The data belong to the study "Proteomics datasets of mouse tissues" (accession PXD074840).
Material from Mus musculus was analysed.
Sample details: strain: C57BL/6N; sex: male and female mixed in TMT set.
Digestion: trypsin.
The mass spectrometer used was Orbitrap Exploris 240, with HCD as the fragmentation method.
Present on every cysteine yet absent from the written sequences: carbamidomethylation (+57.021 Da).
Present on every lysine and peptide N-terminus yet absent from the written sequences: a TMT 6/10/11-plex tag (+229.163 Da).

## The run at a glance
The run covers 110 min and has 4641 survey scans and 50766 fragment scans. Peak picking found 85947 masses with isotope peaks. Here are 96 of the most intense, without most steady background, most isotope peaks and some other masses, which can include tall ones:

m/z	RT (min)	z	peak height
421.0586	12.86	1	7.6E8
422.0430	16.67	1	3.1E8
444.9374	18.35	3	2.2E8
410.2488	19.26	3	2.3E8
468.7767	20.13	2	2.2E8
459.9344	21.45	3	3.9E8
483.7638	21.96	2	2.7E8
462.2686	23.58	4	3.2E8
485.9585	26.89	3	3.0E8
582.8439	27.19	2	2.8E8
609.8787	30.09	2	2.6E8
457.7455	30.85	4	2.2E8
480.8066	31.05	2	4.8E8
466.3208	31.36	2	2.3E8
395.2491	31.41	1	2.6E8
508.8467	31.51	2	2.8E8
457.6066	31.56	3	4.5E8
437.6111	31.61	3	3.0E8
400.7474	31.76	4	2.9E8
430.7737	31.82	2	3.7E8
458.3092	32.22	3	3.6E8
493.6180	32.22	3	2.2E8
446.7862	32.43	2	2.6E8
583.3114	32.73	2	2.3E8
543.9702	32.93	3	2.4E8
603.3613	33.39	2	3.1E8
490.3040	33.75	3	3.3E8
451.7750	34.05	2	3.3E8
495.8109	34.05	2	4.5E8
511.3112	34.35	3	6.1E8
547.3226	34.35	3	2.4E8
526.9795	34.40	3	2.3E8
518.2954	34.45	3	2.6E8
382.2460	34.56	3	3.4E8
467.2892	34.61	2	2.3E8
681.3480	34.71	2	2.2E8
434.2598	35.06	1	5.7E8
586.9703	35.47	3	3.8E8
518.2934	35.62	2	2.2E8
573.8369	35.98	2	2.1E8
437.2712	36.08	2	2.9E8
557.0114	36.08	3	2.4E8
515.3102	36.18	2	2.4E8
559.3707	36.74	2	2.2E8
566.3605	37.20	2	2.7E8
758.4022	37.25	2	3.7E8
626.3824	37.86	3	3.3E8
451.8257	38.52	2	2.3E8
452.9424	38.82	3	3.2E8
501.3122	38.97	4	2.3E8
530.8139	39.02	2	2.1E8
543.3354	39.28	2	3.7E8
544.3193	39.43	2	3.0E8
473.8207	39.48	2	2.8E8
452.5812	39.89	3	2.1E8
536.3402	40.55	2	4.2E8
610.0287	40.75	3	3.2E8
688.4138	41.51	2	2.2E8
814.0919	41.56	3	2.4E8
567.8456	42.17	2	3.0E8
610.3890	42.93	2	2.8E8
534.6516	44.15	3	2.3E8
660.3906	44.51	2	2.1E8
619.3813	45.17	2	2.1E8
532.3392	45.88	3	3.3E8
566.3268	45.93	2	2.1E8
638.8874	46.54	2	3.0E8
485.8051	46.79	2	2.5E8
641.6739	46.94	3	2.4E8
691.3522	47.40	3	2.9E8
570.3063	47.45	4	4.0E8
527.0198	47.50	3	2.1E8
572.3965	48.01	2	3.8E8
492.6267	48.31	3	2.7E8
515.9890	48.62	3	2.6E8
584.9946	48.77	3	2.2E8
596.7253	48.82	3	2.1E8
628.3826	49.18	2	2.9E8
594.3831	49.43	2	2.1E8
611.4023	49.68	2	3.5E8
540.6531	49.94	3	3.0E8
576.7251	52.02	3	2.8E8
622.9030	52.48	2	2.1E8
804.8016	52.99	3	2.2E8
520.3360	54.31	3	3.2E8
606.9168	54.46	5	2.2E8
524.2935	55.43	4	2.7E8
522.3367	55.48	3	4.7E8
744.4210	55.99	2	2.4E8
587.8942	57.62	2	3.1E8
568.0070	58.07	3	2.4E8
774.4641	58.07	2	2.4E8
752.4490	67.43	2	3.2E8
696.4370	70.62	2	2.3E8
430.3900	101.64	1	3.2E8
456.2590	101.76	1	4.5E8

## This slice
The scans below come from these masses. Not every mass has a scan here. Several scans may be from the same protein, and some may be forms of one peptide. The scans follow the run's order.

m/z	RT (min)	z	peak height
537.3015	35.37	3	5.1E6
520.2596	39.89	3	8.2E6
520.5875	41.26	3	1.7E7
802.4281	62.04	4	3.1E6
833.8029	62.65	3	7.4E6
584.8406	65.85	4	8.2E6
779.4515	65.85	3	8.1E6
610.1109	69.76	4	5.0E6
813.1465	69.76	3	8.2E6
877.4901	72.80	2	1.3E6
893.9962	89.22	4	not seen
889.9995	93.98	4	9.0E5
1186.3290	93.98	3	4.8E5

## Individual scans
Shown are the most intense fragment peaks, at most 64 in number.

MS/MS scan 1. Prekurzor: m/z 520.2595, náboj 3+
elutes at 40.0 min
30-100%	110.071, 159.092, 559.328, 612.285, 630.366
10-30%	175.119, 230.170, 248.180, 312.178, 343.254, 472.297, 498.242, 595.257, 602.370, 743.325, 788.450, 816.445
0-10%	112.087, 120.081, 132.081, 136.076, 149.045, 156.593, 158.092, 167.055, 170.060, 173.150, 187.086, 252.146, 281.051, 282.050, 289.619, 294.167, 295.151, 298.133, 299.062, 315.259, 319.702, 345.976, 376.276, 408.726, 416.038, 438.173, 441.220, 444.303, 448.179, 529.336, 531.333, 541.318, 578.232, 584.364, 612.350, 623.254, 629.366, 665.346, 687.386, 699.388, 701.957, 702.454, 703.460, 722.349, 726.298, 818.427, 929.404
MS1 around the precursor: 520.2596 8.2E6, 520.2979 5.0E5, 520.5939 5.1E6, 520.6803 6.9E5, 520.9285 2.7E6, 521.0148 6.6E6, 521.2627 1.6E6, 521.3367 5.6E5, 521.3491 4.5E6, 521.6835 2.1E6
Peak assignments: y1+ +R 175.119 | y2+ +H 312.178 | y2++ 156.593 | y3+ +E 441.220 | y4+ +G 498.242 | y5+ +N 612.285 | y6+ +M 743.325 | y7+ +W 929.404 | b1+ +I 343.254 | b2+ +E 472.297 | b3+ +S 559.328 | b4+ +A 630.366 | b5+ +W 816.445 | y1-NH3+ 158.092 | y2-H2O+ 294.167 | y2-NH3+ 295.151 | y5-NH3+ 595.257 | y5-NH3++ 298.133 | y6-NH3+ 726.298 | b3-H2O+ 541.318 | b4-H2O+ 612.350 | a1+ 315.259 | a2+ 444.303 | a3+ 531.333 | a4+ 602.370 | a5+ 788.450 | int(NGEH) 438.173 | H immonium 110.071 | R-NH3 immonium 112.087 | W immonium 159.092 | tag ion 230.170
Best hit: IESAWMNGEHR
Confidence in the match: very high, 99%
Competing matches: none close

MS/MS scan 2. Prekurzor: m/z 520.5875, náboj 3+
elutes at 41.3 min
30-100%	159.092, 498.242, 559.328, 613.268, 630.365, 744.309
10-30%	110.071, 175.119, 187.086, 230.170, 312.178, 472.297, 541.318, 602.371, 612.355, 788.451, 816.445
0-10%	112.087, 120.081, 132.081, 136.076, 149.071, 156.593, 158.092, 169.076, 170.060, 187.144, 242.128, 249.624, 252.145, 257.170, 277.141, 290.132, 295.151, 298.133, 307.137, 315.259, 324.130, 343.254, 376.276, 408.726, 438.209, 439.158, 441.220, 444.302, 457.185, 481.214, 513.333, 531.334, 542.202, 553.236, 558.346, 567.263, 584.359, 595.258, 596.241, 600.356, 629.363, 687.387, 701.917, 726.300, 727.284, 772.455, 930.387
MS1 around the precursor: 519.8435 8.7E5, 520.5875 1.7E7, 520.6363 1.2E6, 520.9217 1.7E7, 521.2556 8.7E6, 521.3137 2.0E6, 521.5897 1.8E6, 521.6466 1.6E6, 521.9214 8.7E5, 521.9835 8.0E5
Compared with scan 1, this peptide measures about 0.98 Da heavier. The peaks in common include that scan's b3+, b4+, b5+, y1+, y2+, y2++, y3+ and y4+. Moved by the same mass: scan 1's y5+ to 613.268, y6+ to 744.309, y7+ to 930.387.
Peak assignments: y1+ +R 175.119 | y2+ +H 312.178 | y2++ 156.593 | y3+ +E 441.220 | y4+ +G 498.242 | y4++ 249.624 | y5+ +N(+0.98) 613.268 | y5++ 307.137 | y6+ +M 744.309 | y7+ +W 930.387 | b1+ +I 343.254 | b2+ +E 472.297 | b3+ +S 559.328 | b4+ +A 630.365 | b5+ +W 816.445 | y1-NH3+ 158.092 | y2-NH3+ 295.151 | y4-NH3+ 481.214 | y5-H2O+ 595.258 | y5-NH3+ 596.241 | y5-H2O++ 298.133 | y6-H2O+ 726.300 | y6-NH3+ 727.284 | y7-NH3++ 457.185 | b3-H2O+ 541.318 | b4-H2O+ 612.355 | a1+ 315.259 | a2+ 444.302 | a3+ 531.334 | a4+ 602.371 | a5+ 788.451 | int(GEH) 324.130 | int(N(+0.98)GEH) 439.158 | H immonium 110.071 | R-NH3 immonium 112.087 | W immonium 159.092 | tag ion 230.170
Best hit: IESAWMN(+0.98)GEHR
Confidence in the match: very high, 99%
Competing matches: none close

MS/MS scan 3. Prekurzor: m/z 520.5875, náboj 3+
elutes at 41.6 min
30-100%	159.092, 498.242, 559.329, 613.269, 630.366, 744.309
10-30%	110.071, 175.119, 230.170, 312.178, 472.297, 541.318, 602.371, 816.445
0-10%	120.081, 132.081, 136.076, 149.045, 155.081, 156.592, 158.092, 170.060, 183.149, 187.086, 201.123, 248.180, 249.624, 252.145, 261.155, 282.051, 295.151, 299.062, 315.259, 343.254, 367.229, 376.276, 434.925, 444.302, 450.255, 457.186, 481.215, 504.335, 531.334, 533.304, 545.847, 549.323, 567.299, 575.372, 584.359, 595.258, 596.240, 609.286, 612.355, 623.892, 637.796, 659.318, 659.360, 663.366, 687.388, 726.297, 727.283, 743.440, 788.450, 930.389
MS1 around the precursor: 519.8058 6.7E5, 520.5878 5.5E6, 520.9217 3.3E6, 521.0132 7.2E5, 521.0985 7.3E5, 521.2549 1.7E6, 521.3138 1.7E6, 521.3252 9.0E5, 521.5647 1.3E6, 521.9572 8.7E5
The same precursor as scan 2 and at about the same time. Shared peaks include that scan's y1+, y2+, y2++, y4+, y4++, y5+, y6+ and y7+.
Peak assignments: y1+ +R 175.119 | y2+ +H 312.178 | y2++ 156.592 | y4+ +GE 498.242 | y4++ 249.624 | y5+ +N(+0.98) 613.269 | y6+ +M 744.309 | y7+ +W 930.389 | b1+ +I 343.254 | b2+ +E 472.297 | b3+ +S 559.329 | b4+ +A 630.366 | b5+ +W 816.445 | y1-NH3+ 158.092 | y2-NH3+ 295.151 | y4-NH3+ 481.215 | y5-H2O+ 595.258 | y5-NH3+ 596.240 | y6-H2O+ 726.297 | y6-NH3+ 727.283 | y7-NH3++ 457.186 | b3-H2O+ 541.318 | b4-H2O+ 612.355 | a1+ 315.259 | a2+ 444.302 | a3+ 531.334 | a4+ 602.371 | a5+ 788.450 | H immonium 110.071 | W immonium 159.092 | tag ion 230.170
Best hit: IESAWMN(+0.98)GEHR
Confidence in the match: very high, 99%
Competing matches: none close

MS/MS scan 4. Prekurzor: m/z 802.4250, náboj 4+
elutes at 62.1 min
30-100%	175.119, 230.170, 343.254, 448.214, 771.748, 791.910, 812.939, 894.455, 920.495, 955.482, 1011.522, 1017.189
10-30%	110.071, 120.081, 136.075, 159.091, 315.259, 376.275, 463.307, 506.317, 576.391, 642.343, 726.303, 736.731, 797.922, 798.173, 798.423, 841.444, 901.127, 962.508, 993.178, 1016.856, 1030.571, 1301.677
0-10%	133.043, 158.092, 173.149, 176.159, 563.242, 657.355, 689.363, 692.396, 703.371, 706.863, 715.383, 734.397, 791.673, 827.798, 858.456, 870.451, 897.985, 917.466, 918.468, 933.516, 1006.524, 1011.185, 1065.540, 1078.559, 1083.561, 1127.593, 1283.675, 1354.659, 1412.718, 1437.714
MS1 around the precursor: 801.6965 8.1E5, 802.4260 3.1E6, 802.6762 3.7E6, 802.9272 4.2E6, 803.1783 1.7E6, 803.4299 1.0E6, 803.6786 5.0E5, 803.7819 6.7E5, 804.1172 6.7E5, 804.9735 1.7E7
Peak assignments: y1+ +R 175.119 | y4+ +GTD 448.214 | y5+ +D 563.242 | y6+ +Y 726.303 | y7+ +K 1083.561 | y9+ +SI 1283.675 | y9++ 642.343 | y10+ +E 1412.718 | y10++ 706.863 | y12++ +VI 812.939 | y13++ +D 870.451 | y16+++ +SKE 771.748 | y19+++ +WSD 901.127 | y20+++ +Y 955.482 | b1+ +I 343.254 | b2+ +Y 506.317 | b3+ +W 692.396 | b5+ +SD 894.455 | b8++ +SKE 734.397 | b9++ +D 791.910 | b10++ +V 841.444 | b11++ +I 897.985 | b12++ +E 962.508 | b15+++ +SIK 827.798 | b17+++ +YD 920.495 | b20+++ +GTD 1011.522 | y1-NH3+ 158.092 | a1+ 315.259 | precursor-H2O++++ 797.922 | precursor-NH3++++ 798.173 | int(DSKE) 689.363 | Y immonium 136.075 | W immonium 159.091 | tag ion 230.170 | precursor-NH3++++ M+1 798.423
Best hit: IYWSDSKEDVIESIKYDGTDR
Confidence in the match: very high, 99%
Competing matches: none close

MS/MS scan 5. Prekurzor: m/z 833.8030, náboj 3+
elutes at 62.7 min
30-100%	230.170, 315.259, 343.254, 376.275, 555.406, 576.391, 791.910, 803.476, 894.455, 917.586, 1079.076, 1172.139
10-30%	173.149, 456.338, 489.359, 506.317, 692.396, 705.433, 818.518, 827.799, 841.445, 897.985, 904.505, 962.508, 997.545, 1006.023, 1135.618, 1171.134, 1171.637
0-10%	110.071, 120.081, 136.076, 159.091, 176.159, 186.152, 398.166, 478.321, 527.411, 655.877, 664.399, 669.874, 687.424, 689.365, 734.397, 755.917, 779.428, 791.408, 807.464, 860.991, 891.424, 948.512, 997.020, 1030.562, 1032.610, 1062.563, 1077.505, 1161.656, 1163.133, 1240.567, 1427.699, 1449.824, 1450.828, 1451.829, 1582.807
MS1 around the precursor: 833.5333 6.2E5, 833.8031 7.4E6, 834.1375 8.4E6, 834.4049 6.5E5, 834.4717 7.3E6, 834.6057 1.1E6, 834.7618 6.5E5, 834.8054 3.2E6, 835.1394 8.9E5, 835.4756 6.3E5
Compared with scan 4, the neutral mass is about 707.28 Da lighter. The peaks in common include that scan's b2+, b3+, b5+, b8++, b9++, b10++, b11++ and b12++. Shifted by that mass: scan 4's y7+ to 376.275 (y1+ here), y9+ to 576.391 (y3+ here), y10+ to 705.433 (y4+ here).
Peak assignments: y1+ +K 376.275 | y2+ +I 489.359 | y3+ +S 576.391 | y4+ +E 705.433 | y5+ +I 818.518 | y6+ +V 917.586 | y7+ +D 1032.610 | y8+ +E 1161.656 | y10++ +SK 803.476 | y11++ +D 860.991 | y12++ +S 904.505 | y13++ +W 997.545 | y14++ +Y 1079.076 | b1+ +I 343.254 | b2+ +Y 506.317 | b3+ +W 692.396 | b4+ +S 779.428 | b5+ +D 894.455 | b7++ +SK 669.874 | b8++ +E 734.397 | b9+ +D 1582.807 | b9++ 791.910 | b10++ +V 841.445 | b11++ +I 897.985 | b12++ +E 962.508 | b13++ +S 1006.023 | b14++ +I 1062.563 | y4-H2O+ 687.424 | b13-H2O++ 997.020 | a1+ 315.259 | a2+ 478.321 | a3+ 664.399 | precursor-H2O+++ 827.799 | int(DSKE) 689.365 | Y immonium 136.076 | W immonium 159.091 | tag ion 230.170
Best hit: IYWSDSKEDVIESIK
Confidence in the match: very high, 99%
Competing matches: none close

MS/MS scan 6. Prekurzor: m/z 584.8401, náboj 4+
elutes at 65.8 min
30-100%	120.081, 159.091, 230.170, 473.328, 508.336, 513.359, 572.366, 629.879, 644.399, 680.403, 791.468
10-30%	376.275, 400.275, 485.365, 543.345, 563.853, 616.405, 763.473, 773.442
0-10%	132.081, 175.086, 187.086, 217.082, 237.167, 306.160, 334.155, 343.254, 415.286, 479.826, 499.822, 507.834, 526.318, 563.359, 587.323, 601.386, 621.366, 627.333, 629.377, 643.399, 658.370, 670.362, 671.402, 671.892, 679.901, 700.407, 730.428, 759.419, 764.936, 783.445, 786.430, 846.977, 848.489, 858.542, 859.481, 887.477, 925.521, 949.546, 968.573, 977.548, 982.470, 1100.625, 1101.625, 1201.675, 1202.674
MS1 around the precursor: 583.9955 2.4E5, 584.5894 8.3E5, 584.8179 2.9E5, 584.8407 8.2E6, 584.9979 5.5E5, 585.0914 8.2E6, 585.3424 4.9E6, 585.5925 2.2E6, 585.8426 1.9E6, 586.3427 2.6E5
Peak assignments: y1+ +K 376.275 | y2+ +P 473.328 | y2++ 237.167 | y3+ +Q 601.386 | y4++ +K 479.826 | y5++ +G 508.336 | y6++ +Q 572.366 | y7++ +D 629.879 | y8++ +T 680.403 | y9++ +W 773.442 | y10++ +F 846.977 | b1+ +L 343.254 | b2+ +G 400.275 | b3+ +L 513.359 | b4+ +M 644.399 | b5+ +F 791.468 | b6+ +W 977.548 | y5-NH3++ 499.822 | y6-NH3++ 563.853 | y7-NH3++ 621.366 | y8-H2O++ 671.402 | y8-NH3++ 671.892 | y9-NH3++ 764.936 | b11-H2O++ 859.481 | a3+ 485.365 | a4+ 616.405 | a5+ 763.473 | a6+ 949.546 | int(TD) 217.082 | int(FW-CO) 306.160 | int(FW) 334.155 | int(GK) 415.286 | int(QGK) 543.345 | int(DQGK) 658.370 | F immonium 120.081 | W immonium 159.091 | tag ion 230.170
Best hit: LGLMFWTDQGKQPK
Confidence in the match: very high, 99%
Competing matches: none close

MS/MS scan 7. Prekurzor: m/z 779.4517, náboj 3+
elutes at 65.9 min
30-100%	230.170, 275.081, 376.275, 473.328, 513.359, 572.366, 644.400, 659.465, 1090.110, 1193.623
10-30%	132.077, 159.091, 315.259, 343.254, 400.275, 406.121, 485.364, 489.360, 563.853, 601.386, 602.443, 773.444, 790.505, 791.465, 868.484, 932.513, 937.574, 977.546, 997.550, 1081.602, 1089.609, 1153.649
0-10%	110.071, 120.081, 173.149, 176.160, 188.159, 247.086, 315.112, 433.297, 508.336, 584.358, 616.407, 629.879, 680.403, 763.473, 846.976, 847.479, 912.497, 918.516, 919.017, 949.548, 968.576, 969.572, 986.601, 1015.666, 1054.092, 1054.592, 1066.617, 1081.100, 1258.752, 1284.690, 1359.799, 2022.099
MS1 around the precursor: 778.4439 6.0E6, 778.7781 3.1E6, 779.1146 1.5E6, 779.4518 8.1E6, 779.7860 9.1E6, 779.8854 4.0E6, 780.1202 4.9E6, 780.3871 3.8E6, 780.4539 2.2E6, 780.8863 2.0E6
Same neutral mass as scan 6, in a different charge state and at about the same time. The peaks in common include scan 6's y2+, y3+, y5++, y6++, y7++, y8++, y9++ and y10++.
Peak assignments: y1+ +K 376.275 | y2+ +P 473.328 | y3+ +Q 601.386 | y5+ +GK 1015.666 | y5++ 508.336 | y6++ +Q 572.366 | y7+ +D 1258.752 | y7++ 629.879 | y8+ +T 1359.799 | y8++ 680.403 | y9++ +W 773.444 | y10++ +F 846.976 | y11++ +M 912.497 | y13++ +GL 997.550 | b1+ +L 343.254 | b2+ +G 400.275 | b3+ +L 513.359 | b4+ +M 644.400 | b5+ +F 791.465 | b6+ +W 977.546 | b8+ +TD 1193.623 | b11++ +QGK 868.484 | b12++ +Q 932.513 | y3-NH3+ 584.358 | y6-NH3++ 563.853 | a1+ 315.259 | a3+ 485.364 | a4+ 616.407 | a5+ 763.473 | a6+ 949.548 | F immonium 120.081 | W immonium 159.091 | tag ion 230.170 | y10++ M+1 847.479
Best hit: LGLMFWTDQGKQPK
Confidence in the match: very high, 99%
Competing matches: none close

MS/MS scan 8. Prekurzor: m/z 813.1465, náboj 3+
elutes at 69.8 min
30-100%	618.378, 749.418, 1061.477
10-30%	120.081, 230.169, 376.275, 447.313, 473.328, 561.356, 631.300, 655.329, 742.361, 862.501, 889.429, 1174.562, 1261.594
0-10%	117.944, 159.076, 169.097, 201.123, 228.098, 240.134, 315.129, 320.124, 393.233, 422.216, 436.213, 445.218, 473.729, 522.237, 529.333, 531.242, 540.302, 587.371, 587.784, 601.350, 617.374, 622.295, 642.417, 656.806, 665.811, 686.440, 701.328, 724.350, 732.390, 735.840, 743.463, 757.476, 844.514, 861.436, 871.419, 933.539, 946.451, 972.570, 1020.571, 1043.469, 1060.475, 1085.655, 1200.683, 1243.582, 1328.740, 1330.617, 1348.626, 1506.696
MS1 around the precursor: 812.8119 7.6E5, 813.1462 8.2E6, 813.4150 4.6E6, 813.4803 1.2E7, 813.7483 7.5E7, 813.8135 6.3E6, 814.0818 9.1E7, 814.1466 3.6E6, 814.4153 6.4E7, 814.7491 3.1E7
Peak assignments: y1+ +K 376.275 | y2+ +P 473.328 | y3+ +N 587.371 | y4+ +V 686.440 | y5+ +A 757.476 | b2+ +WL 529.333 | b3+ +I 642.417 | b4+ +T 743.463 | b5+ +T 844.514 | b6+ +Q 972.570 | b7+ +L 1085.655 | b8+ +D 1200.683 | b9+ +Q 1328.740 | tag ion 230.169
Best hit: WLITTQLDQPAAIAVNPK
Confidence in the match: high, 90%
Competing matches: none close
Probable co-eluting peptide: YFDSFGDLSSASAIMGNAK/3 at m/z 813.75, with y2+ 447.313 | b2+ 540.302 | y3+ 561.356 | y4+ 618.378 | b3+ 655.329 | b4+ 742.361 | y5+ 749.418 | y6+ 862.501 | b5+ 889.429 | y7+ 933.539 | b6+ 946.451 | y8+ 1020.571 | b7+ 1061.477 | b8+ 1174.562 | b9+ 1261.594 | b10+ 1348.626 | b12+ 1506.696

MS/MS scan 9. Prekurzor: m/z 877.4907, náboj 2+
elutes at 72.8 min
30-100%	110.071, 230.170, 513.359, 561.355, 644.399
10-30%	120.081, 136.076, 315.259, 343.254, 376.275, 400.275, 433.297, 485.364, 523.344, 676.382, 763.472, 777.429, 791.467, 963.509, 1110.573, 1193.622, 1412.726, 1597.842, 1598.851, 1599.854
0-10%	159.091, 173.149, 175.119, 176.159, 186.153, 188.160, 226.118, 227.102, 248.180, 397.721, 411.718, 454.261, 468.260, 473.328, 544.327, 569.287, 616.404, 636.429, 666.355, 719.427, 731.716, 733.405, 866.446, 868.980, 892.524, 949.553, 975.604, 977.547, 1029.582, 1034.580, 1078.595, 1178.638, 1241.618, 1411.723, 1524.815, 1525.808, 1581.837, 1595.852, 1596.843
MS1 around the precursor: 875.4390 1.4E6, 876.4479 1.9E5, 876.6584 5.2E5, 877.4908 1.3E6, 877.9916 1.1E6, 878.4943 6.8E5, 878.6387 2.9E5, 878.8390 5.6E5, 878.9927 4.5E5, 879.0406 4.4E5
Against scan 6, the neutral mass is about 582.36 Da lighter. Shared peaks include that scan's b1+, b2+, b3+, b4+, b5+, b6+ and y1+.
Peak assignments: y1+ +K 376.275 | y2+ +G 433.297 | y3+ +Q 561.355 | y4+ +D 676.382 | y5+ +T 777.429 | y6+ +W 963.509 | y7+ +F 1110.573 | y8+ +M 1241.618 | y10+ +GL 1411.723 | b1+ +L 343.254 | b2+ +G 400.275 | b3+ +L 513.359 | b4+ +M 644.399 | b5+ +F 791.467 | b6+ +W 977.547 | b7+ +T 1078.595 | b8+ +D 1193.622 | y3-NH3+ 544.327 | a1+ 315.259 | a3+ 485.364 | a4+ 616.404 | a5+ 763.472 | a6+ 949.553 | precursor-NH3++ 868.980 | F immonium 120.081 | W immonium 159.091 | tag ion 230.170 | y10+ M+1 1412.726
Best hit: LGLMFWTDQGK
Confidence in the match: very high, 99%
Competing matches: none close

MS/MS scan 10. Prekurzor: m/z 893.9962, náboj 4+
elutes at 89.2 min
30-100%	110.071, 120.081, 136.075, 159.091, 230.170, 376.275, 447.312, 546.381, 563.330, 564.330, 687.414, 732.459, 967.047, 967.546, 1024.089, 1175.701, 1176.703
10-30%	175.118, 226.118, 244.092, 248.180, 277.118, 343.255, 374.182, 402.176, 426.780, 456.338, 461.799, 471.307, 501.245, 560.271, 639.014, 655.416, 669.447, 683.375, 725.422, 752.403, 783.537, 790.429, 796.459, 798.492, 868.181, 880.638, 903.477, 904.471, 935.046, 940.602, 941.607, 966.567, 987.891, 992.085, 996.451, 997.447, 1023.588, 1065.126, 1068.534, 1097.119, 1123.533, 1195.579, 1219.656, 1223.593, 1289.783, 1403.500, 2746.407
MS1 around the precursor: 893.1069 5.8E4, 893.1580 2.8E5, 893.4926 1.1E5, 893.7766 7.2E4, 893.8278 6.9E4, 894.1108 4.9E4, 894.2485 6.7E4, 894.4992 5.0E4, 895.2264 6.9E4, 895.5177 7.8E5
Peak assignments: y1+ +K 376.275 | y2+ +A 447.312 | y3+ +V 546.381 | y4+ +W 732.459 | b1+ +L 343.255 | b2+ +I 456.338 | b5+ +IND 798.492 | b8++ +AM(+15.99)K 687.414 | b13++ 967.047 | b14++ +I 1023.588 | b15++ +F 1097.119 | int(PFSLD) 560.271 | F immonium 120.081 | Y immonium 136.075 | W immonium 159.091 | tag ion 230.170 | b13++ M+1 967.546 | b14++ M+1 1024.089
Best hit: LIINDAM(+15.99)KPFSLDIFEDQLYWVAK
Confidence in the match: high, 90%
Competing matches: none close

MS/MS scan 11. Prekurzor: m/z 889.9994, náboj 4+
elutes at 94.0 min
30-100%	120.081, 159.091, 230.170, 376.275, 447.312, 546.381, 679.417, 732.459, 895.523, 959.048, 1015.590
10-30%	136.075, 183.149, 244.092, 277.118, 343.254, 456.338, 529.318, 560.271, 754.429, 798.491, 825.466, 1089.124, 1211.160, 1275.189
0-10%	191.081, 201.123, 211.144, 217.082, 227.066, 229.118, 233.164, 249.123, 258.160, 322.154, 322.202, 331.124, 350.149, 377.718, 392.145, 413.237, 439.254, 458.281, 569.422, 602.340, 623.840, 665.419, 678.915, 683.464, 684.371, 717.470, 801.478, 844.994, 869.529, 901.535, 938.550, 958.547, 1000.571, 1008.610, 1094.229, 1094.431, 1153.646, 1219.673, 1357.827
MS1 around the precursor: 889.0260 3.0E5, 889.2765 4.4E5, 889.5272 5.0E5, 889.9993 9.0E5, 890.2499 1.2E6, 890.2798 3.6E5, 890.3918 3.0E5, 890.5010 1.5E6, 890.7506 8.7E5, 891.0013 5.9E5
Relative to scan 10, the neutral mass is about 15.99 Da lighter. Recurring here: scan 10's b1+, b2+, b5+, y1+, y2+, y3+ and y4+. Shifted by that mass, divided by the ion's charge: scan 10's b8++ to 679.417, b13++ to 959.048, b14++ to 1015.590, b15++ to 1089.124.
Peak assignments: y1+ +K 376.275 | y2+ +A 447.312 | y3+ +V 546.381 | y4+ +W 732.459 | y5+ +Y 895.523 | y6+ +L 1008.610 | b1+ +L 343.254 | b2+ +I 456.338 | b3+ +I 569.422 | b4+ +N 683.464 | b5+ +D 798.491 | b6+ +A 869.529 | b7+ +M 1000.571 | b8+ +K 1357.827 | b8++ 679.417 | b10++ +PF 801.478 | b11++ +S 844.994 | b12++ +L 901.535 | b13++ +D 959.048 | b14++ +I 1015.590 | b15++ +F 1089.124 | b16++ +E 1153.646 | b17++ +D 1211.160 | b18++ +Q 1275.189 | int(SL) 201.123 | int(LD) 229.118 | int(DQ) 244.092 | int(FE-CO) 249.123 | int(FE) 277.118 | int(YW-CO) 322.154 | int(YW) 350.149 | int(FED) 392.145 | int(PFSLD) 560.271 | F immonium 120.081 | Y immonium 136.075 | W immonium 159.091 | tag ion 230.170
Best hit: LIINDAMKPFSLDIFEDQLYWVAK
Confidence in the match: very high, 99%
Competing matches: none close

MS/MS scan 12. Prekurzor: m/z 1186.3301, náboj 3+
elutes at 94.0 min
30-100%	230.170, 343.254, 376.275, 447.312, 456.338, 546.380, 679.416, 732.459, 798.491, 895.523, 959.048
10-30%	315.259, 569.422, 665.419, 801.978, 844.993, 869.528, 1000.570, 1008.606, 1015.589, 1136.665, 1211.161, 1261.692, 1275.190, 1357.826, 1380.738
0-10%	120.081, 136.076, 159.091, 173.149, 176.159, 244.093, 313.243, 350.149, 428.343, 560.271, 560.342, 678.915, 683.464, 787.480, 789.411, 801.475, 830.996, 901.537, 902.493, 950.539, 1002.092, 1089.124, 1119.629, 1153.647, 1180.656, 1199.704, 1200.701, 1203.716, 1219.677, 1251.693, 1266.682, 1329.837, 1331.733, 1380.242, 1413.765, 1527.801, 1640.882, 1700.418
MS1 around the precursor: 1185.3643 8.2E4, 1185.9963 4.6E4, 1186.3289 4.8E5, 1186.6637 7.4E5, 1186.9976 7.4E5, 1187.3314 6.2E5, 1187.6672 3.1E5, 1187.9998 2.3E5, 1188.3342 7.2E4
Same neutral mass as scan 11, in a different charge state and at about the same time. The peaks in common include that scan's b17++, b18++, y1+, y2+, y3+, y4+, y5+ and y6+.
Peak assignments: y1+ +K 376.275 | y2+ +A 447.312 | y3+ +V 546.380 | y4+ +W 732.459 | y5+ +Y 895.523 | y6+ +L 1008.606 | y7+ +Q 1136.665 | y8+ +D 1251.693 | y9+ +E 1380.738 | y10+ +F 1527.801 | y11+ +I 1640.882 | y19++ 1380.242 | b1+ +L 343.254 | b2+ +I 456.338 | b3+ +I 569.422 | b4+ +N 683.464 | b5+ +D 798.491 | b6+ +A 869.528 | b7+ +M 1000.570 | b8+ +K 1357.826 | b8++ 679.416 | b10++ +PF 801.475 | b11++ +S 844.993 | b12++ +L 901.537 | b13++ +D 959.048 | b14++ +I 1015.589 | b15++ +F 1089.124 | b16++ +E 1153.647 | b17++ +D 1211.161 | b18++ +Q 1275.190 | b19++ +L 1331.733 | y7-NH3+ 1119.629 | b13-NH3++ 950.539 | b18-NH3++ 1266.682 | a1+ 315.259 | a2+ 428.343 | a8+ 1329.837 | precursor-NH3+++ 1180.656 | int(DQ) 244.093 | int(YW) 350.149 | int(PFSLD) 560.271 | int(AMK) 560.342 | F immonium 120.081 | Y immonium 136.076 | W immonium 159.091 | tag ion 230.170 | b10++ M+1 801.978
Best hit: LIINDAMKPFSLDIFEDQLYWVAK
Confidence in the match: very high, 99%
Competing matches: none close

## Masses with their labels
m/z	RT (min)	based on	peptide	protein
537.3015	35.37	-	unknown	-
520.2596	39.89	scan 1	IESAWMNGEHR	Lrp2
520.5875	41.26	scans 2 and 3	IESAWMN(+0.98)GEHR	Lrp2
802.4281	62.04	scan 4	IYWSDSKEDVIESIKYDGTDR	Lrp2
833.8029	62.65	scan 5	IYWSDSKEDVIESIK	Lrp2
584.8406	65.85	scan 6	LGLMFWTDQGKQPK	Lrp2
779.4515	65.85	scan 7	LGLMFWTDQGKQPK	Lrp2
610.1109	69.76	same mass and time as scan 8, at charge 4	WLITTQLDQPAAIAVNPK	Lrp2
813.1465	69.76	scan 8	WLITTQLDQPAAIAVNPK	Lrp2
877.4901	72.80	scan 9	LGLMFWTDQGK	Lrp2
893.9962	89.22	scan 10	LIINDAM(+15.99)KPFSLDIFEDQLYWVAK	Lrp2
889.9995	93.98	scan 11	LIINDAMKPFSLDIFEDQLYWVAK	Lrp2
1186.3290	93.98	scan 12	LIINDAMKPFSLDIFEDQLYWVAK	Lrp2

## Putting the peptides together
- Scans 1, 2, 3, 4, 5, 6, 7, 8, 9, 10, 11 and 12: 7 peptides of Low-density lipoprotein receptor-related protein 2 (Lrp2, A2ARV4). These scans cover residues 4180-4222, 4246-4266 and 4268-4291 of its 4660 residues.